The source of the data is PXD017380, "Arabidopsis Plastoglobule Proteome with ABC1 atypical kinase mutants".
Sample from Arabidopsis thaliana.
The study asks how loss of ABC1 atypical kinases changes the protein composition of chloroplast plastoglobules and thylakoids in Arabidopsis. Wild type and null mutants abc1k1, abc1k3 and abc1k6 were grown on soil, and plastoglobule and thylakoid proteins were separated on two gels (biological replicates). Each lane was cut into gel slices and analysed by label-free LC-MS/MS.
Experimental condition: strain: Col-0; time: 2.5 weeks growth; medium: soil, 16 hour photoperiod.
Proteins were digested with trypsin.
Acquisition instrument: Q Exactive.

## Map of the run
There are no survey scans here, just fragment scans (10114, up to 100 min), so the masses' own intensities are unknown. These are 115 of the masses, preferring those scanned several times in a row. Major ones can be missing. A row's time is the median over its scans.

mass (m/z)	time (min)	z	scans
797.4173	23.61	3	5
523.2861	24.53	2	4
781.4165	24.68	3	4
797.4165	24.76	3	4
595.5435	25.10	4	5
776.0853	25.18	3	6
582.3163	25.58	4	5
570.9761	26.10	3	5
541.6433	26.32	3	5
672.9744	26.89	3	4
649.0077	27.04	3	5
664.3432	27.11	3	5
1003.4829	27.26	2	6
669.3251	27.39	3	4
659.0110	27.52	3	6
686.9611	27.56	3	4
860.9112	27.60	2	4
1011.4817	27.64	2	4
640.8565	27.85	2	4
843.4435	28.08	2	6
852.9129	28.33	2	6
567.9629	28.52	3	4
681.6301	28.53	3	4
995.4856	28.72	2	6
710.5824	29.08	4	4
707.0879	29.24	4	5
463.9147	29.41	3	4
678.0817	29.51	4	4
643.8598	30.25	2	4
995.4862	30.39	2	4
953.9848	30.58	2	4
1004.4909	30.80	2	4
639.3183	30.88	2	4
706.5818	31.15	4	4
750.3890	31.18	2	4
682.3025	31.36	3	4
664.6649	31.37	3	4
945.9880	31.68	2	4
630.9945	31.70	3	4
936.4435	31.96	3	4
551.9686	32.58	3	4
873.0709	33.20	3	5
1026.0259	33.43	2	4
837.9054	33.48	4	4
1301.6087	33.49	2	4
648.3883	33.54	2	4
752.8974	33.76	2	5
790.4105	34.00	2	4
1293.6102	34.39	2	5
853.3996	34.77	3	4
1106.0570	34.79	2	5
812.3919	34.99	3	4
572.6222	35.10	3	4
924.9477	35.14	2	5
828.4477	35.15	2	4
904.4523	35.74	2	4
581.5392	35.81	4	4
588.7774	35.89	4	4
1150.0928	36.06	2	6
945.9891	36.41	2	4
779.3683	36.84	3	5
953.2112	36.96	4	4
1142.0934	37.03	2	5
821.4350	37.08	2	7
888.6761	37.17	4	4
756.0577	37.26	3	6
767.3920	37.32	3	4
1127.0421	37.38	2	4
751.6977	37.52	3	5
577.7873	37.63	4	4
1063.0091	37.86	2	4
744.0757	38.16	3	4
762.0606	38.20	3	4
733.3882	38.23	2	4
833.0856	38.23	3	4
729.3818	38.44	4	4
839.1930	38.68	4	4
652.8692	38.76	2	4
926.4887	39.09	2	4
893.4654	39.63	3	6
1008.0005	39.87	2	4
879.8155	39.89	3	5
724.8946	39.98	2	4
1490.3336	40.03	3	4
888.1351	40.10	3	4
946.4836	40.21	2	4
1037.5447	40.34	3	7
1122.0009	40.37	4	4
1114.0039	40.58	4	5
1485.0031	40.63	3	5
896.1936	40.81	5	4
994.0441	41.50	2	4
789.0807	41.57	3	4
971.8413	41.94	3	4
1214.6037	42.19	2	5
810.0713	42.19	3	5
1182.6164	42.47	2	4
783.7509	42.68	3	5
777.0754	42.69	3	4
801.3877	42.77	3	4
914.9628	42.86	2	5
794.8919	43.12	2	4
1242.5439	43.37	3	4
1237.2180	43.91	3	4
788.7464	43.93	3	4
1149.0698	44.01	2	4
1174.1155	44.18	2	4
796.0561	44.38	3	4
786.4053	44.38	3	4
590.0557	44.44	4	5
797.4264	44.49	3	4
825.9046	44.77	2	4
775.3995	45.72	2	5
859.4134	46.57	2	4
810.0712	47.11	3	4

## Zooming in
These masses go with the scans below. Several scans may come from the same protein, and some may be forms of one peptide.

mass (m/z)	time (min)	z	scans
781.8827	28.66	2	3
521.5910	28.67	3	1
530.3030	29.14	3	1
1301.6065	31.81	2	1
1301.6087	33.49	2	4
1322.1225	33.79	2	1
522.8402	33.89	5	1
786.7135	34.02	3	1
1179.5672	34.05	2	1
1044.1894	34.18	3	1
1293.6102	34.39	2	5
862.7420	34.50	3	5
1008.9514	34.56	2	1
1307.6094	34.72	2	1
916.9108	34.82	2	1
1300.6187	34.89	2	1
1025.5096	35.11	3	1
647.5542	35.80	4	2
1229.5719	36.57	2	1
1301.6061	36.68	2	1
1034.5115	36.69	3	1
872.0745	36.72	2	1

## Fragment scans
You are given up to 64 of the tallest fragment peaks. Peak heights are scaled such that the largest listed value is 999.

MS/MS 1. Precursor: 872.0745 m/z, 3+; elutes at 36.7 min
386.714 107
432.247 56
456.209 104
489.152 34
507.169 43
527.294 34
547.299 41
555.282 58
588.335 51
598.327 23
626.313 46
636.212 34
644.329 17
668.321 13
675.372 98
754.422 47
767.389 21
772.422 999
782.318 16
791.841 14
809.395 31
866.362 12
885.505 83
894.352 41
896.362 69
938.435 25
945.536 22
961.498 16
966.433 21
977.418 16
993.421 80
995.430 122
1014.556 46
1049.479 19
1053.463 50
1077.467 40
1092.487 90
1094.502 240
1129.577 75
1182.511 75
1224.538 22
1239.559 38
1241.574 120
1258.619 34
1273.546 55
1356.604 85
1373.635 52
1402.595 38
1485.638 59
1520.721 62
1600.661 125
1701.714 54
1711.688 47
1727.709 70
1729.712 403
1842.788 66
Explained peaks: 432.247 -> y4 | 588.335 -> y6 +GV | 675.372 -> y7 +S | 772.422 -> y8 +P | 386.714 -> y8^2+ | 885.505 -> y9 +I | 1014.556 -> y10 +E | 1129.577 -> y11 +D | 1258.619 -> y12 +E | 1373.635 -> y13 +D | 1520.721 -> y14 +F | 782.318 -> b7 | 896.362 -> b8 +N | 995.430 -> b9 +V | 1094.502 -> b10 +V | 1241.574 -> b11 +F | 1356.604 -> b12 +D | 1485.638 -> b13 +E | 1600.661 -> b14 +D | 1729.712 -> b15 +E | 1842.788 -> b16 +I | 754.422 -> y8-H2O | 977.418 -> b9-H2O | 1077.467 -> b10-NH3 | 1224.538 -> b11-NH3 | 791.841 -> b14-H2O^2+ | 1711.688 -> b15-H2O | 1701.714 -> a15 | 456.209 -> int(PSGVD) | 507.169 -> int(FDED) | 547.299 -> int(PHNVV) | 555.282 -> int(PSGVDV)
Call: [+27.9949]-NNAGYPHNVVFDEDEIPSGVDVAK
Chance of being right: 75%

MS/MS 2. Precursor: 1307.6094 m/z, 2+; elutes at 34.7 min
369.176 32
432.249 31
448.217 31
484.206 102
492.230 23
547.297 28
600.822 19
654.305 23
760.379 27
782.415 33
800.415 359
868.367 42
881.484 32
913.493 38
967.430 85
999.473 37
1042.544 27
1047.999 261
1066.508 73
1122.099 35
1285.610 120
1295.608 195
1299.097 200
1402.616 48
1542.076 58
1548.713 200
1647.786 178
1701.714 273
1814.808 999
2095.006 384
Explained peaks: 432.249 -> y4 | 800.415 -> y8 | 913.493 -> y9 +I | 1042.544 -> y10 +E | 1548.713 -> y14 | 1647.786 -> y15 +V | 999.473 -> y18^2+ +HNV | 2095.006 -> y19 +P | 1047.999 -> y19^2+ | 868.367 -> b8 | 967.430 -> b9 +V | 1066.508 -> b10 +V | 1701.714 -> b15 | 1814.808 -> b16 +I | 782.415 -> y8-H2O | 1299.097 -> p-NH3^2+ | 369.176 -> int(PS[+27.9949]GV) | 484.206 -> int(PS[+27.9949]GVD) | 547.297 -> int(PHNVV)
Call: NNAGYPHNVVFDEDEIPS[+27.9949]GVDVAK
Chance of being right: 35%

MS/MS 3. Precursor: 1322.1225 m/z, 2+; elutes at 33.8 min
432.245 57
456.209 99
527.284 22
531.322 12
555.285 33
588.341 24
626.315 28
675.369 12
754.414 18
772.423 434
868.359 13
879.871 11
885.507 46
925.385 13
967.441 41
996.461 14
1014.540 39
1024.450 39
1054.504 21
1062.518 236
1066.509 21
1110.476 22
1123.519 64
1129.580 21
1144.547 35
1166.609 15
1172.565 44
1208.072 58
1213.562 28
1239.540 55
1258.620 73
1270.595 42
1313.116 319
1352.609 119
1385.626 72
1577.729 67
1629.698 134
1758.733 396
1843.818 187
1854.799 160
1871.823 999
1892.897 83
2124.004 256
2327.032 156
Explained peaks: 432.245 -> y4 | 531.322 -> y5 +V | 588.341 -> y6 +G | 675.369 -> y7 +S | 772.423 -> y8 +P | 885.507 -> y9 +I | 1014.540 -> y10 +E | 1129.580 -> y11 +D | 1258.620 -> y12 +E | 1577.729 -> y14 +FD[+57.0215] | 2124.004 -> y19 | 1062.518 -> y19^2+ | 1172.565 -> y21^2+ +GY | 1208.072 -> y22^2+ +A | 868.359 -> b8 | 967.441 -> b9 +V | 1066.509 -> b10 +V | 1213.562 -> b11 +F | 1385.626 -> b12 +D[+57.0215] | 1629.698 -> b14 +ED | 1758.733 -> b15 +E | 879.871 -> b15^2+ | 1871.823 -> b16 +I | 2327.032 -> b21 | 754.414 -> y8-H2O | 1854.799 -> b16-NH3 | 1843.818 -> a16 | 1313.116 -> p-H2O^2+ | 456.209 -> int(PSGVD)
Call: NNAGYPHNVVFD[+57.0215]EDEIPSGVDVAK
Chance of being right: 45%
Not ruled out: NNAGYPH[+57.0215]NVVFDEDEIPSGVDVAK (20%)
Too few site-determining ions to place the modification firmly.

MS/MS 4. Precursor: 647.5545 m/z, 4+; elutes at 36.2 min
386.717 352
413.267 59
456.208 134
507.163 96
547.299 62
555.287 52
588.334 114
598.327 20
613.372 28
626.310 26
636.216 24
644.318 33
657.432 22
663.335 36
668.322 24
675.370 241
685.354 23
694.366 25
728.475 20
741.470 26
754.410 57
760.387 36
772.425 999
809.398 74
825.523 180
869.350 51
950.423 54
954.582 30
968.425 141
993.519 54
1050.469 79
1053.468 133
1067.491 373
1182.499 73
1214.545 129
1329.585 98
Explained peaks: 588.334 -> y6 | 675.370 -> y7 +S | 772.425 -> y8 +P | 386.717 -> y8^2+ | 869.350 -> b8 | 968.425 -> b9 +V | 1067.491 -> b10 +V | 1214.545 -> b11 +F | 1329.585 -> b12 +D | 754.410 -> y8-H2O | 950.423 -> b9-H2O | 1050.469 -> b10-NH3 | 456.208 -> int(PSGVD) | 547.299 -> int(PHNVV) | 694.366 -> int(PHNVVF)
Call: NN[+0.9840]AGYPHNVVFDEDEIPSGVDVAK
Chance of being right: 30%
Not ruled out: NNAGYPHN[+0.9840]VVFDEDEIPSGVDVAK (30%); N[+0.9840]NAGYPHNVVFDEDEIPSGVDVAK (25%)
Too few site-determining ions to place the modification firmly.

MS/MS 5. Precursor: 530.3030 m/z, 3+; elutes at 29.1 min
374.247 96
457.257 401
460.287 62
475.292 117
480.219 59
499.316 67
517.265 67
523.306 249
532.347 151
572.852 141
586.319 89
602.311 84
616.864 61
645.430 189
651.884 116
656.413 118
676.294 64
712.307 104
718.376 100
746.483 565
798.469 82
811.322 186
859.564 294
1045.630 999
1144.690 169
Explained peaks: 532.347 -> y4 | 645.430 -> y5 +L | 746.483 -> y6 +T | 859.564 -> y7 +I | 1045.630 -> y9 +GE | 1144.690 -> y10 +V | 572.852 -> y10^2+ | 651.884 -> y12^2+ +AS
Call: NTAASVGEITLK[+57.0215]VTK
Chance of being right: 65%
Not ruled out: NTAASVGEITLKVTK[+57.0215] (5%)
Too few site-determining ions to place the modification firmly.

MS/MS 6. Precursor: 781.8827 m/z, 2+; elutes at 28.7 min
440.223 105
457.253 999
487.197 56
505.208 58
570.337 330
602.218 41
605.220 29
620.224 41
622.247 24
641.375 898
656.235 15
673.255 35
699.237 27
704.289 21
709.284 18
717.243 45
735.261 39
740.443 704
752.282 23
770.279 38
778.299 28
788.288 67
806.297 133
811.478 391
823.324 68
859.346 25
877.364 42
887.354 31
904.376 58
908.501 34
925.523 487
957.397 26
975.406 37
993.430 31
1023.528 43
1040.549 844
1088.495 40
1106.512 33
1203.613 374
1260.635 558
Explained peaks: 457.253 -> y5 | 570.337 -> y6 +L | 641.375 -> y7 +A | 740.443 -> y8 +V | 811.478 -> y9 +A | 925.523 -> y10 +N | 1040.549 -> y11 +D | 1203.613 -> y12 +Y | 1260.635 -> y13 +G | 752.282 -> b8 | 823.324 -> b9 +A | 993.430 -> b11 +VA | 1106.512 -> b12 +L | 440.223 -> y5-NH3 | 908.501 -> y10-NH3 | 1023.528 -> y11-NH3 | 505.208 -> b6-H2O | 735.261 -> b8-NH3 | 806.297 -> b9-NH3 | 904.376 -> b10-H2O | 1088.495 -> b12-H2O
Call: GGSTGYDNAVALPAGGR
Chance of being right: 99%

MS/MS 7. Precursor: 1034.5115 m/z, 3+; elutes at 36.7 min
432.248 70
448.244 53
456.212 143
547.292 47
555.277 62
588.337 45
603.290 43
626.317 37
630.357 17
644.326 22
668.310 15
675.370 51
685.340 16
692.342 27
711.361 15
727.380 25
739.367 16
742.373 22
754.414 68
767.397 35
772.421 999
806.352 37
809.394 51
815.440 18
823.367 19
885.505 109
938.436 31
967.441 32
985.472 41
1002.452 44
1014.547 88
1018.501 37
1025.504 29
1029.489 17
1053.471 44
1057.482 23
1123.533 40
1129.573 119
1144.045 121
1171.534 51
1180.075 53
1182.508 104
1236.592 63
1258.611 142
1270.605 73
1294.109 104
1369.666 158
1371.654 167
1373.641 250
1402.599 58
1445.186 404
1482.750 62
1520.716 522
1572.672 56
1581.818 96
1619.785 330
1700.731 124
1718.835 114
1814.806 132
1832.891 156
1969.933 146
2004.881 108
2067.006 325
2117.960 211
Explained peaks: 432.248 -> y4 | 588.337 -> y6 +GV | 675.370 -> y7 +S | 772.421 -> y8 +P | 885.505 -> y9 +I | 1014.547 -> y10 +E | 1129.573 -> y11 +D | 1258.611 -> y12 +E | 1373.641 -> y13 +D | 1520.716 -> y14 +F | 1619.785 -> y15 +V | 1718.835 -> y16 +V | 1832.891 -> y17 +N | 1969.933 -> y18 +H | 985.472 -> y18^2+ | 2067.006 -> y19 +P | 1144.045 -> y21^2+ +GY | 1236.592 -> y23^2+ +NA | 1371.654 -> y25^2+ +K[+27.9949]N | 1445.186 -> y26^2+ +F | 630.357 -> b5 | 815.440 -> b7 +NA | 692.342 -> b12^2+ | 1482.750 -> b13 +V | 1581.818 -> b14 +V | 754.414 -> y8-H2O | 1025.504 -> y19-NH3^2+ | 727.380 -> b6-NH3 | 1018.501 -> b9-NH3 | 626.317 -> b11-H2O^2+ | 456.212 -> int(PSGVD) | 555.277 -> int(PSGVDV)
Call: IVFK[+27.9949]NNAGYPHNVVFDEDEIPSGVDVAK
Chance of being right: 90%

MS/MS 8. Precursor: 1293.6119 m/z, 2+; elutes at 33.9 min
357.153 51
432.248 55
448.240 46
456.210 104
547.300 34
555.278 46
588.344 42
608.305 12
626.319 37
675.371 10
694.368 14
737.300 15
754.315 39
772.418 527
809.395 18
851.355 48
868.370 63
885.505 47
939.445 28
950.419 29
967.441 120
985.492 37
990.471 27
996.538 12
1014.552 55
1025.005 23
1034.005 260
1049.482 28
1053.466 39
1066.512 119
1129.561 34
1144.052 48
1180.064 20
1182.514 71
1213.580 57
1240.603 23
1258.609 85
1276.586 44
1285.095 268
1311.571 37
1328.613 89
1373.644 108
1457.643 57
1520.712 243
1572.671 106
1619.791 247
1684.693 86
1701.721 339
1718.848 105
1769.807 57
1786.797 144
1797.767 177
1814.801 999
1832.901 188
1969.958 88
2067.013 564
Compared with scan 7, this peptide measures about 515.30 Da lighter. Shared peaks include scan 7's y14, y15, y16, y17, y18, y18^2+, y19 and y21^2+. Moved by the same mass: scan 7's b13 to 967.441 (b9 here), b14 to 1066.512 (b10 here).
Explained peaks: 432.248 -> y4 | 588.344 -> y6 +GV | 675.371 -> y7 +S | 772.418 -> y8 +P | 885.505 -> y9 +I | 1014.552 -> y10 +E | 1129.561 -> y11 +D | 1258.609 -> y12 +E | 1373.644 -> y13 +D | 1520.712 -> y14 +F | 1619.791 -> y15 +V | 1718.848 -> y16 +V | 1832.901 -> y17 +N | 1969.958 -> y18 +H | 985.492 -> y18^2+ | 2067.013 -> y19 +P | 1034.005 -> y19^2+ | 1144.052 -> y21^2+ +GY | 357.153 -> b4 | 868.370 -> b8 | 967.441 -> b9 +V | 1066.512 -> b10 +V | 1213.580 -> b11 +F | 1328.613 -> b12 +D | 1457.643 -> b13 +E | 1572.671 -> b14 +D | 1701.721 -> b15 +E | 851.355 -> b15^2+ | 1814.801 -> b16 +I | 996.538 -> y10-H2O | 1240.603 -> y12-H2O | 1025.005 -> y19-H2O^2+ | 737.300 -> b7-NH3 | 950.419 -> b9-NH3 | 1049.482 -> b10-NH3 | 1311.571 -> b12-NH3 | 1684.693 -> b15-NH3 | 1797.767 -> b16-NH3 | 939.445 -> a9 | 1786.797 -> a16 | 1285.095 -> p-NH3^2+ | 456.210 -> int(PSGVD) | 547.300 -> int(PHNVV) | 555.278 -> int(PSGVDV) | 694.368 -> int(PHNVVF)
Call: NNAGYPHNVVFDEDEIPSGVDVAK
Chance of being right: 99%

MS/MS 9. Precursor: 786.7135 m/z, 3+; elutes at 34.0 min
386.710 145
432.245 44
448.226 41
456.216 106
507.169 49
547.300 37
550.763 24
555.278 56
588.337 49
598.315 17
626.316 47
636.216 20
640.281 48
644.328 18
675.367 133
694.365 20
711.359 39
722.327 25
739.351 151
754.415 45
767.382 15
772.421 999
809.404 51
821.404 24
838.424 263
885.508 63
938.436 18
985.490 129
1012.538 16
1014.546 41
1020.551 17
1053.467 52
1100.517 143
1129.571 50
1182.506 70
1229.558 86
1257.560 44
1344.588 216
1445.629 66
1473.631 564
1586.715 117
Relative to scan 8, the neutral mass is about 228.09 Da lighter. Recurring here: that scan's y4, y6, y7, y8, y9, y10 and y11. Moved by the same mass: that scan's b8 to 640.281 (b6 here), b9 to 739.351 (b7 here), b10 to 838.424 (b8 here), b11 to 985.490 (b9 here), b12 to 1100.517 (b10 here).
Explained peaks: 432.245 -> y4 | 588.337 -> y6 +GV | 675.367 -> y7 +S | 772.421 -> y8 +P | 386.710 -> y8^2+ | 885.508 -> y9 +I | 1014.546 -> y10 +E | 1129.571 -> y11 +D | 640.281 -> b6 | 739.351 -> b7 +V | 838.424 -> b8 +V | 985.490 -> b9 +F | 1100.517 -> b10 +D | 550.763 -> b10^2+ | 1229.558 -> b11 +E | 1344.588 -> b12 +D | 1473.631 -> b13 +E | 1586.715 -> b14 +I | 754.415 -> y8-H2O | 722.327 -> b7-NH3 | 711.359 -> a7 | 1445.629 -> a13 | 507.169 -> int(FDED) | 547.300 -> int(PHNVV) | 555.278 -> int(PSGVDV) | 694.365 -> int(PHNVVF)
Call: AGYPHNVVFDEDEIPSGVDVAK
Chance of being right: 99%

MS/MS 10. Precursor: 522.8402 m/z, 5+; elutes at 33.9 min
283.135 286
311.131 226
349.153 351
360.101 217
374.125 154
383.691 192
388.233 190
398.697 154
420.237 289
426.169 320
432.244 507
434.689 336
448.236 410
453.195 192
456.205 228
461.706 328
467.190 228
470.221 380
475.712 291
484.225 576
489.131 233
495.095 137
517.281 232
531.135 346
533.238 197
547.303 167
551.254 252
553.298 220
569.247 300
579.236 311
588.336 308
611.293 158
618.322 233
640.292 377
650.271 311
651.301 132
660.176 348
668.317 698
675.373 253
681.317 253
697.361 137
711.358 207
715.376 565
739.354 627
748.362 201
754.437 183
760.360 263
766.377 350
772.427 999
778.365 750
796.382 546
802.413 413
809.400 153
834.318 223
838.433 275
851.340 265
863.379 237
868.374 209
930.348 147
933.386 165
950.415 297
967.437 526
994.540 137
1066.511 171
Explained peaks: none
Call: no confident match

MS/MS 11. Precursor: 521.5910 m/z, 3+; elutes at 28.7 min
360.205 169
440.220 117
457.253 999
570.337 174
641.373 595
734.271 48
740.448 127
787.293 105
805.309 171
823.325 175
Same neutral mass as scan 6, in a different charge state and at about the same time. Shared peaks include that scan's b9, y5, y6, y7 and y8.
Explained peaks: 360.205 -> y4 | 457.253 -> y5 +P | 570.337 -> y6 +L | 641.373 -> y7 +A | 740.448 -> y8 +V | 823.325 -> b9 | 440.220 -> y5-NH3 | 734.271 -> b8-H2O | 805.309 -> b9-H2O
Call: GGSTGYDNAVALPAGGR
Chance of being right: 90%

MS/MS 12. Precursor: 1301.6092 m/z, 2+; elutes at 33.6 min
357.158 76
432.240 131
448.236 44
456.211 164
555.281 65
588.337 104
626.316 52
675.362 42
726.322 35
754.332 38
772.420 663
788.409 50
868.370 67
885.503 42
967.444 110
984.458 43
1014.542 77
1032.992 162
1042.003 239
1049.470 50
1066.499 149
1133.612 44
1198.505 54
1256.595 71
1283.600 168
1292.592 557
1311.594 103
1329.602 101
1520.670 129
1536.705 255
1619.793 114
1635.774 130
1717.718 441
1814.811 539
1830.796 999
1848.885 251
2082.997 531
Explained peaks: none
Call: no reliable match

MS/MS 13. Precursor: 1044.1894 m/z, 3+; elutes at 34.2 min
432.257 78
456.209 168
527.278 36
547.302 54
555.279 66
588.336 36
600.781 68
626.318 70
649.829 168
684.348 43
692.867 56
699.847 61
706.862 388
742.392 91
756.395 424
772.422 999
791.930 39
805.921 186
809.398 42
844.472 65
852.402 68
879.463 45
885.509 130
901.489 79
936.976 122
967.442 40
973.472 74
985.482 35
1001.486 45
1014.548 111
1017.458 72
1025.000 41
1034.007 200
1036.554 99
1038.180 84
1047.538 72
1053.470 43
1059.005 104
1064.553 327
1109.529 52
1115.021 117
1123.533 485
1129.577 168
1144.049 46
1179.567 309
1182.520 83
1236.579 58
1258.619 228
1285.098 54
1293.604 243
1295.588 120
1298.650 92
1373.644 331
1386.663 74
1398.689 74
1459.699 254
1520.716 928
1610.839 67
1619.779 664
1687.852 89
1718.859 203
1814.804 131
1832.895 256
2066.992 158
Relative to scan 7, this peptide measures about 29.03 Da heavier. Recurring here: scan 7's y14, y15, y16, y17, y18^2+, y19, y21^2+ and y23^2+. Moved by the same mass, divided by the ion's charge: scan 7's b7 to 844.472, b12^2+ to 706.862, b14 to 1610.839, y26^2+ to 1459.699.
Explained peaks: 588.336 -> y6 | 772.422 -> y8 +PS | 885.509 -> y9 +I | 1014.548 -> y10 +E | 1129.577 -> y11 +D | 1258.619 -> y12 +E | 1373.644 -> y13 +D | 1520.716 -> y14 +F | 1619.779 -> y15 +V | 1718.859 -> y16 +V | 1832.895 -> y17 +N | 985.482 -> y18^2+ +H | 2066.992 -> y19 +P | 1034.007 -> y19^2+ | 1144.049 -> y21^2+ +GY | 1179.567 -> y22^2+ +A | 1236.579 -> y23^2+ +N | 1293.604 -> y24^2+ +N | 1459.699 -> y26^2+ +FK[+57.0215] | 973.472 -> y26^3+ | 844.472 -> b7 | 901.489 -> b8 +G | 1064.553 -> b9 +Y | 1298.650 -> b11 +PH | 649.829 -> b11^2+ | 706.862 -> b12^2+ +N | 756.395 -> b13^2+ +V | 1610.839 -> b14 +V | 805.921 -> b14^2+ | 879.463 -> b15^2+ +F | 936.976 -> b16^2+ +D | 1001.486 -> b17^2+ +E | 1059.005 -> b18^2+ +D | 1123.533 -> b19^2+ +E | 1025.000 -> y19-H2O^2+ | 1285.098 -> y24-NH3^2+ | 1047.538 -> b9-NH3 | 1115.021 -> b19-NH3^2+ | 1036.554 -> a9 | 1038.180 -> p-H2O^3+ | 456.209 -> int(PSGVD) | 547.302 -> int(PHNVV) | 555.279 -> int(PSGVDV)
Call: IVFK[+57.0215]NNAGYPHNVVFDEDEIPSGVDVAK
Chance of being right: 70%

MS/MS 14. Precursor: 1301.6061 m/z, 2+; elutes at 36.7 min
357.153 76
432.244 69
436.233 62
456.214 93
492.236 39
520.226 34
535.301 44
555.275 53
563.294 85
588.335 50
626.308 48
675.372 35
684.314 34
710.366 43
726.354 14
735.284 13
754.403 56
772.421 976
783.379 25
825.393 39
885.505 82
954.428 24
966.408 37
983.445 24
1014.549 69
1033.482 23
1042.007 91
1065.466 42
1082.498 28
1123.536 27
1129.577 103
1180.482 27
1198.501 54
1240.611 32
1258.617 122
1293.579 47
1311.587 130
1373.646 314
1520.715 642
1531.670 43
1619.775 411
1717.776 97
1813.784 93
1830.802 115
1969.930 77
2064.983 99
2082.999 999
Explained peaks: 432.244 -> y4 | 588.335 -> y6 +GV | 675.372 -> y7 +S | 772.421 -> y8 +P | 885.505 -> y9 +I | 1014.549 -> y10 +E | 1129.577 -> y11 +D | 1258.617 -> y12 +E | 1373.646 -> y13 +D | 1520.715 -> y14 +F | 1619.775 -> y15 +V | 2082.999 -> y19 | 1042.007 -> y19^2+ | 1123.536 -> y20^2+ +Y | 357.153 -> b4 | 1082.498 -> b10 | 1830.802 -> b16 | 754.403 -> y8-H2O | 1240.611 -> y12-H2O | 2064.983 -> y19-H2O | 1033.482 -> y19-NH3^2+ | 966.408 -> b9-NH3 | 1813.784 -> b16-NH3 | 555.275 -> int(PSGVDV) | 563.294 -> int(P[+15.9949]HNVV) | 710.366 -> int(P[+15.9949]HNVVF)
Call: NNAGYP[+15.9949]HNVVFDEDEIPSGVDVAK
Chance of being right: 45%
Not ruled out: NNAGYPH[+15.9949]NVVFDEDEIPSGVDVAK (25%)
Too few site-determining ions to place the modification firmly.

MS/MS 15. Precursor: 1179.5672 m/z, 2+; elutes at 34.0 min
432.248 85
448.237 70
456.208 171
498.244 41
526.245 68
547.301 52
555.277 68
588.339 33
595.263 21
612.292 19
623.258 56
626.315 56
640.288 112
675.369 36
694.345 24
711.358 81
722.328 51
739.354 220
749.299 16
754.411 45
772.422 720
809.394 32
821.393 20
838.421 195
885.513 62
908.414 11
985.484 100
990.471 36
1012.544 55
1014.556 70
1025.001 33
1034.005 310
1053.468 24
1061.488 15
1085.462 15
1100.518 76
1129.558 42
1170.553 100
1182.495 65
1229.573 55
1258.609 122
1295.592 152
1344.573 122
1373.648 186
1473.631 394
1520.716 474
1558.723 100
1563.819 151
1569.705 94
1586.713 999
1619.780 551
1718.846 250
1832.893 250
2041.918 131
Same neutral mass as scan 9, at another charge and at about the same time. Recurring here: that scan's b13, b14, y4, y6, y7, y8, y9 and y10.
Explained peaks: 432.248 -> y4 | 588.339 -> y6 +GV | 675.369 -> y7 +S | 772.422 -> y8 +P | 885.513 -> y9 +I | 1014.556 -> y10 +E | 1258.609 -> y12 +ED | 1373.648 -> y13 +D | 1520.716 -> y14 +F | 1619.780 -> y15 +V | 1718.846 -> y16 +V | 1832.893 -> y17 +N | 1034.005 -> y19^2+ +PH | 526.245 -> b5 | 640.288 -> b6 +N | 739.354 -> b7 +V | 838.421 -> b8 +V | 985.484 -> b9 +F | 1100.518 -> b10 +D | 1229.573 -> b11 +E | 1344.573 -> b12 +D | 1473.631 -> b13 +E | 1586.713 -> b14 +I | 2041.918 -> b19 | 754.411 -> y8-H2O | 1025.001 -> y19-H2O^2+ | 623.258 -> b6-NH3 | 722.328 -> b7-NH3 | 821.393 -> b8-NH3 | 1569.705 -> b14-NH3 | 498.244 -> a5 | 612.292 -> a6 | 711.358 -> a7 | 1558.723 -> a14 | 1170.553 -> p-H2O^2+ | 456.208 -> int(PSGVD) | 547.301 -> int(PHNVV) | 555.277 -> int(PSGVDV)
Call: AGYPHNVVFDEDEIPSGVDVAK
Chance of being right: 99%

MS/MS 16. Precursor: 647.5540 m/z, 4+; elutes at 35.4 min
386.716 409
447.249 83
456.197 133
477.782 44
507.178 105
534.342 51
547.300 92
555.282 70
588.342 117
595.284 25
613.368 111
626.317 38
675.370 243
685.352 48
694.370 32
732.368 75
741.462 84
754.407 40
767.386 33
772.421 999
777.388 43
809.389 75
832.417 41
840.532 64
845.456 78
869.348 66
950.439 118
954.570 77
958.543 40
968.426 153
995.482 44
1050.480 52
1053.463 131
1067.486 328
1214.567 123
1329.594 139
Explained peaks: 588.342 -> y6 | 675.370 -> y7 +S | 772.421 -> y8 +P | 386.716 -> y8^2+ | 869.348 -> b8 | 968.426 -> b9 +V | 1067.486 -> b10 +V | 1214.567 -> b11 +F | 1329.594 -> b12 +D | 754.407 -> y8-H2O | 1050.480 -> b10-NH3 | 547.300 -> int(PHNVV) | 555.282 -> int(PSGVDV) | 694.370 -> int(PHNVVF)
Call: NN[+0.9840]AGYPHNVVFDEDEIPSGVDVAK
Chance of being right: 35%
Not ruled out: N[+0.9840]NAGYPHNVVFDEDEIPSGVDVAK (30%); NNAGYPHN[+0.9840]VVFDEDEIPSGVDVAK (20%)
Too few site-determining ions to place the modification firmly.

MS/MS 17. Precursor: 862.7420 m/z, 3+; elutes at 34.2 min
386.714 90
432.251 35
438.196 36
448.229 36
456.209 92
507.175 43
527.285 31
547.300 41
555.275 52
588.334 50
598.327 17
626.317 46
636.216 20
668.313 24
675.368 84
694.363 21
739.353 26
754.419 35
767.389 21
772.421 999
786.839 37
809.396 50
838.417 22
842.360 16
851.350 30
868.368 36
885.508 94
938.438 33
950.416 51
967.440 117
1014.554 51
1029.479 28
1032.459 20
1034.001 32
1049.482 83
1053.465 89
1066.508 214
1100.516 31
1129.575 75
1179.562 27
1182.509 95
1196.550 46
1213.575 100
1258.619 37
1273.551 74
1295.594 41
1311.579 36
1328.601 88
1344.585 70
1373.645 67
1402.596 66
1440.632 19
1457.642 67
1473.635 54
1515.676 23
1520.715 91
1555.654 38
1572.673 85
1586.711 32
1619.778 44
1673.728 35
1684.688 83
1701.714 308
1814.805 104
The same neutral mass as scan 8, at another charge and at about the same time. The peaks in common include scan 8's y9, y10, y11, y12, y13, y14, y15 and y19^2+.
Explained peaks: 432.251 -> y4 | 588.334 -> y6 +GV | 675.368 -> y7 +S | 772.421 -> y8 +P | 386.714 -> y8^2+ | 885.508 -> y9 +I | 1014.554 -> y10 +E | 1129.575 -> y11 +D | 1258.619 -> y12 +E | 1373.645 -> y13 +D | 1520.715 -> y14 +F | 1619.778 -> y15 +V | 1034.001 -> y19^2+ | 1179.562 -> y22^2+ +AGY | 868.368 -> b8 | 967.440 -> b9 +V | 1066.508 -> b10 +V | 1213.575 -> b11 +F | 1328.601 -> b12 +D | 1457.642 -> b13 +E | 1572.673 -> b14 +D | 786.839 -> b14^2+ | 1701.714 -> b15 +E | 1814.805 -> b16 +I | 950.416 -> b9-NH3 | 1049.482 -> b10-NH3 | 1196.550 -> b11-NH3 | 1311.579 -> b12-NH3 | 1555.654 -> b14-NH3 | 1684.688 -> b15-NH3 | 842.360 -> b15-H2O^2+ | 1673.728 -> a15 | 448.229 -> int(PHNV) | 456.209 -> int(PSGVD) | 507.175 -> int(FDED) | 547.300 -> int(PHNVV) | 555.275 -> int(PSGVDV) | 694.363 -> int(PHNVVF)
Call: NNAGYPHNVVFDEDEIPSGVDVAK
Chance of being right: 99%

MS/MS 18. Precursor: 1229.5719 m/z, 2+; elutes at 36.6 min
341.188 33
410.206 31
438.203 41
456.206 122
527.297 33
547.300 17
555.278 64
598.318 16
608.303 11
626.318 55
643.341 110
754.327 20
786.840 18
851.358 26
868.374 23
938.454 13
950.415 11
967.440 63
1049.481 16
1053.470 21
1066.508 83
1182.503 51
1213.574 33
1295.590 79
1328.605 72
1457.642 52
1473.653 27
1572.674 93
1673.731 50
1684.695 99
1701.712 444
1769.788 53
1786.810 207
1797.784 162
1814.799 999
Compared with scan 17, this peptide measures about 128.07 Da lighter. Shared peaks include that scan's b10, b11, b12, b13, b14, b14^2+, b15 and b16.
Explained peaks: 754.327 -> b7 | 868.374 -> b8 +N | 967.440 -> b9 +V | 1066.508 -> b10 +V | 1213.574 -> b11 +F | 1328.605 -> b12 +D | 1457.642 -> b13 +E | 1572.674 -> b14 +D | 786.840 -> b14^2+ | 1701.712 -> b15 +E | 851.358 -> b15^2+ | 1814.799 -> b16 +I | 626.318 -> y7-H2O | 950.415 -> b9-NH3 | 1049.481 -> b10-NH3 | 1684.695 -> b15-NH3 | 1797.784 -> b16-NH3 | 1673.731 -> a15 | 1786.810 -> a16 | 456.206 -> int(PSGVD) | 547.300 -> int(PHNVV) | 555.278 -> int(PSGVDV)
Call: NNAGYPHNVVFDEDEIPSGVDVA
Chance of being right: 90%

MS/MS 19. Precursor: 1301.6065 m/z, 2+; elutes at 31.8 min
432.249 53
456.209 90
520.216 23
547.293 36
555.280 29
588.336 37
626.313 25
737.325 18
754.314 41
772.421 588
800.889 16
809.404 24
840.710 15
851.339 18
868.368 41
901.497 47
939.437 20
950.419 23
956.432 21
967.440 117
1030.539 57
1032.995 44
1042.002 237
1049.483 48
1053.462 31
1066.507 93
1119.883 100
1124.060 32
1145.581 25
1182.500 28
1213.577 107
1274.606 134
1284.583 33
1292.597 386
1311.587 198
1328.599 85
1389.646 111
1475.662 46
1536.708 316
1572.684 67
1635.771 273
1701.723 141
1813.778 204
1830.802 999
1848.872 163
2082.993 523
Explained peaks: none
Call: unassigned

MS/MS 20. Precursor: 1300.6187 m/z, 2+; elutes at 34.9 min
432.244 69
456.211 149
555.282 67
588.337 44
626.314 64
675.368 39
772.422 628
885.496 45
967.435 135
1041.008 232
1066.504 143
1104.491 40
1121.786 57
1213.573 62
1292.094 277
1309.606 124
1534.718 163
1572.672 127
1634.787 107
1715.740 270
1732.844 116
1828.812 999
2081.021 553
Explained peaks: 432.244 -> y4 | 588.337 -> y6 +GV | 675.368 -> y7 +S | 772.422 -> y8 +P | 885.496 -> y9 +I | 1534.718 -> y14 | 1732.844 -> y16 +VV | 2081.021 -> y19 +PHN | 1041.008 -> y19^2+ | 967.435 -> b9 | 1066.504 -> b10 +V | 1213.573 -> b11 +F | 1572.672 -> b14 +DED | 1715.740 -> b15 +E[+14.0157] | 1828.812 -> b16 +I | 1292.094 -> p-NH3^2+ | 456.211 -> int(PSGVD)
Call: NNAGYPHNVVFDEDE[+14.0157]IPSGVDVAK
Chance of being right: 35%

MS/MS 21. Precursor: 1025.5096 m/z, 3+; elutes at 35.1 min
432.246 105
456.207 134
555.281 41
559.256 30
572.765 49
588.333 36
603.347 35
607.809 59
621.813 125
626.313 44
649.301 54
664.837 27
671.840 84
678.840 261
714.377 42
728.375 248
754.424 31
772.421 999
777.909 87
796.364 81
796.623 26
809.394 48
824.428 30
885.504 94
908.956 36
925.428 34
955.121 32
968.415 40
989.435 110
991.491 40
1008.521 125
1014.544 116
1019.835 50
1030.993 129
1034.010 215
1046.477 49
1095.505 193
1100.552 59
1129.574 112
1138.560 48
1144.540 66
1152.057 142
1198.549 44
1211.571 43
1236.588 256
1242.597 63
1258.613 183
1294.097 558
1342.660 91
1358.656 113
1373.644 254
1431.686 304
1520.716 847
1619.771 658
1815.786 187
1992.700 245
Compared with scan 7, this peptide measures about 27.01 Da lighter. Recurring here: that scan's y9, y10, y11, y12, y13, y14, y15 and y23^2+. Moved by the same mass, divided by the ion's charge: scan 7's b5 to 603.347, b12^2+ to 678.840, y26^2+ to 1431.686.
Explained peaks: 432.246 -> y4 | 588.333 -> y6 +GV | 772.421 -> y8 +PS | 885.504 -> y9 +I | 1014.544 -> y10 +E | 1129.574 -> y11 +D | 1258.613 -> y12 +E | 1373.644 -> y13 +D | 1520.716 -> y14 +F | 1619.771 -> y15 +V | 1034.010 -> y19^2+ | 1236.588 -> y23^2+ | 1294.097 -> y24^2+ +N[+0.9840] | 1431.686 -> y26^2+ +FK | 603.347 -> b5 | 1008.521 -> b9 | 621.813 -> b11^2+ +PH | 678.840 -> b12^2+ +N | 728.375 -> b13^2+ +V | 777.909 -> b14^2+ +V | 908.956 -> b16^2+ +FD | 1030.993 -> b18^2+ +ED | 1095.505 -> b19^2+ +E | 1152.057 -> b20^2+ +I | 991.491 -> b9-NH3 | 1019.835 -> p-NH3^3+ | 456.207 -> int(PSGVD) | 555.281 -> int(PSGVDV)
Call: IVFKN[+0.9840]NAGYPHNVVFDEDEIPSGVDVAK
Chance of being right: 98%

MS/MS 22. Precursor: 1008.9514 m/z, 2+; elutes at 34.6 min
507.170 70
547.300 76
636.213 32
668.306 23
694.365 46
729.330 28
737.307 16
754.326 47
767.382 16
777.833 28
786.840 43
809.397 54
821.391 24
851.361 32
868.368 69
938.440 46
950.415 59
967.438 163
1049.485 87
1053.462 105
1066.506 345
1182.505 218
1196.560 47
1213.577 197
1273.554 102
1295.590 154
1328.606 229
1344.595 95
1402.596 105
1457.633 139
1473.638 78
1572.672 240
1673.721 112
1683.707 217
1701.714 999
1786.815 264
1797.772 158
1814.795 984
Compared with scan 18, this peptide measures about 441.24 Da lighter. Shared peaks include scan 18's b11, b12, b13, b14, b14^2+, b15, b15^2+ and b16.
Explained peaks: 754.326 -> b7 | 868.368 -> b8 +N | 967.438 -> b9 +V | 1066.506 -> b10 +V | 1213.577 -> b11 +F | 1328.606 -> b12 +D | 1457.633 -> b13 +E | 729.330 -> b13^2+ | 1572.672 -> b14 +D | 786.840 -> b14^2+ | 1701.714 -> b15 +E | 851.361 -> b15^2+ | 1814.795 -> b16 +I | 737.307 -> b7-NH3 | 950.415 -> b9-NH3 | 1049.485 -> b10-NH3 | 1196.560 -> b11-NH3 | 777.833 -> b14-H2O^2+ | 1683.707 -> b15-H2O | 1797.772 -> b16-NH3 | 1673.721 -> a15 | 507.170 -> int(FDED) | 547.300 -> int(PHNVV) | 694.365 -> int(PHNVVF)
Call: NNAGYPHNVVFDEDEIPS
Chance of being right: 99%

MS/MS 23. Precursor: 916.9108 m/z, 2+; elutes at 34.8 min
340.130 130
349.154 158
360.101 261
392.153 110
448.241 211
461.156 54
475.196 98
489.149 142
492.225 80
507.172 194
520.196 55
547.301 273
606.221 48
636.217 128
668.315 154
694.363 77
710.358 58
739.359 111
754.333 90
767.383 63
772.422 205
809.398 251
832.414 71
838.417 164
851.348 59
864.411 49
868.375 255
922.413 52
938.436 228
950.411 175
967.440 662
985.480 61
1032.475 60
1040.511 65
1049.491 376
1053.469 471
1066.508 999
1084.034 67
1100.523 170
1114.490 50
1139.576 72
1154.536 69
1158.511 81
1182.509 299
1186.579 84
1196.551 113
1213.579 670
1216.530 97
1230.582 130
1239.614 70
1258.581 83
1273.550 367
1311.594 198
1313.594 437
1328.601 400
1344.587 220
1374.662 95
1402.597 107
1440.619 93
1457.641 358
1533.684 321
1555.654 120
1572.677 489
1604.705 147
Compared with scan 22, the neutral mass is about 184.08 Da lighter. Shared peaks include that scan's b8, b9, b10, b11, b12, b13, b14 and b15^2+.
Explained peaks: 1216.530 -> y10 | 1313.594 -> y11 +P | 1533.684 -> y13 +GY | 1604.705 -> y14 +A | 754.333 -> b7 | 868.375 -> b8 +N | 967.440 -> b9 +V | 1066.508 -> b10 +V | 1213.579 -> b11 +F | 1328.601 -> b12 +D | 1457.641 -> b13 +E | 1572.677 -> b14 +D | 851.348 -> b15^2+ +E | 340.130 -> b4-NH3 | 950.411 -> b9-NH3 | 1049.491 -> b10-NH3 | 1196.551 -> b11-NH3 | 1311.594 -> b12-NH3 | 1440.619 -> b13-NH3 | 1555.654 -> b14-NH3 | 360.101 -> int(DED) | 489.149 -> int(DEDE) | 507.172 -> int(FDED) | 547.301 -> int(PHNVV) | 694.363 -> int(PHNVVF)
Call: NNAGYPHNVVFDEDEI
Chance of being right: 99%

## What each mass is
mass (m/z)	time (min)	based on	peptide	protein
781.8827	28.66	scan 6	GGSTGYDNAVALPAGGR	PSBO1 (or a close relative)
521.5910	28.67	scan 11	GGSTGYDNAVALPAGGR	PSBO1 (or a close relative)
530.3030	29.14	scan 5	NTAASVGEITLK[+57.0215]VTK (uncertain)	PSBO1, if the peptide is right
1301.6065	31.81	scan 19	unknown	-
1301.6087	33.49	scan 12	unknown	-
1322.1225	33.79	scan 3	NNAGYPHNVVFD[+57.0215]EDEIPSGVDVAK (only a guess)	DRT112, if the peptide is right
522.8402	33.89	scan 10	unknown	-
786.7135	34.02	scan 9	AGYPHNVVFDEDEIPSGVDVAK	DRT112
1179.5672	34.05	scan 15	AGYPHNVVFDEDEIPSGVDVAK	DRT112
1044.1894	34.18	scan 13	IVFK[+57.0215]NNAGYPHNVVFDEDEIPSGVDVAK (uncertain)	DRT112, if the peptide is right
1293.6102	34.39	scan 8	NNAGYPHNVVFDEDEIPSGVDVAK	DRT112
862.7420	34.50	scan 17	NNAGYPHNVVFDEDEIPSGVDVAK	DRT112
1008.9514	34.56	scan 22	NNAGYPHNVVFDEDEIPS	DRT112
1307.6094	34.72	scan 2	NNAGYPHNVVFDEDEIPS[+27.9949]GVDVAK (only a guess)	DRT112, if the peptide is right
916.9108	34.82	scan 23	NNAGYPHNVVFDEDEI	DRT112
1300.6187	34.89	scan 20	NNAGYPHNVVFDEDE[+14.0157]IPSGVDVAK (only a guess)	DRT112, if the peptide is right
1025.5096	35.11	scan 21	IVFKN[+0.9840]NAGYPHNVVFDEDEIPSGVDVAK	DRT112
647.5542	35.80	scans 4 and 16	NN[+0.9840]AGYPHNVVFDEDEIPSGVDVAK (site uncertain)	DRT112
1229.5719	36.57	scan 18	NNAGYPHNVVFDEDEIPSGVDVA	DRT112
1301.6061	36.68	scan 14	NNAGYP[+15.9949]HNVVFDEDEIPSGVDVAK (only a guess)	DRT112, if the peptide is right
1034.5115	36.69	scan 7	IVFK[+27.9949]NNAGYPHNVVFDEDEIPSGVDVAK	DRT112
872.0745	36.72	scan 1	[+27.9949]-NNAGYPHNVVFDEDEIPSGVDVAK (uncertain)	DRT112, if the peptide is right

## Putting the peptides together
- Scans 4, 7, 8, 9, 15, 16, 17, 18, 21, 22 and 23: 6 peptides of Plastocyanin major isoform, chloroplastic (DRT112, P42699). These scans cover residues 95-122 of its 167 residues. Scans 1, 2, 3, 13, 14 and 20 may belong here too.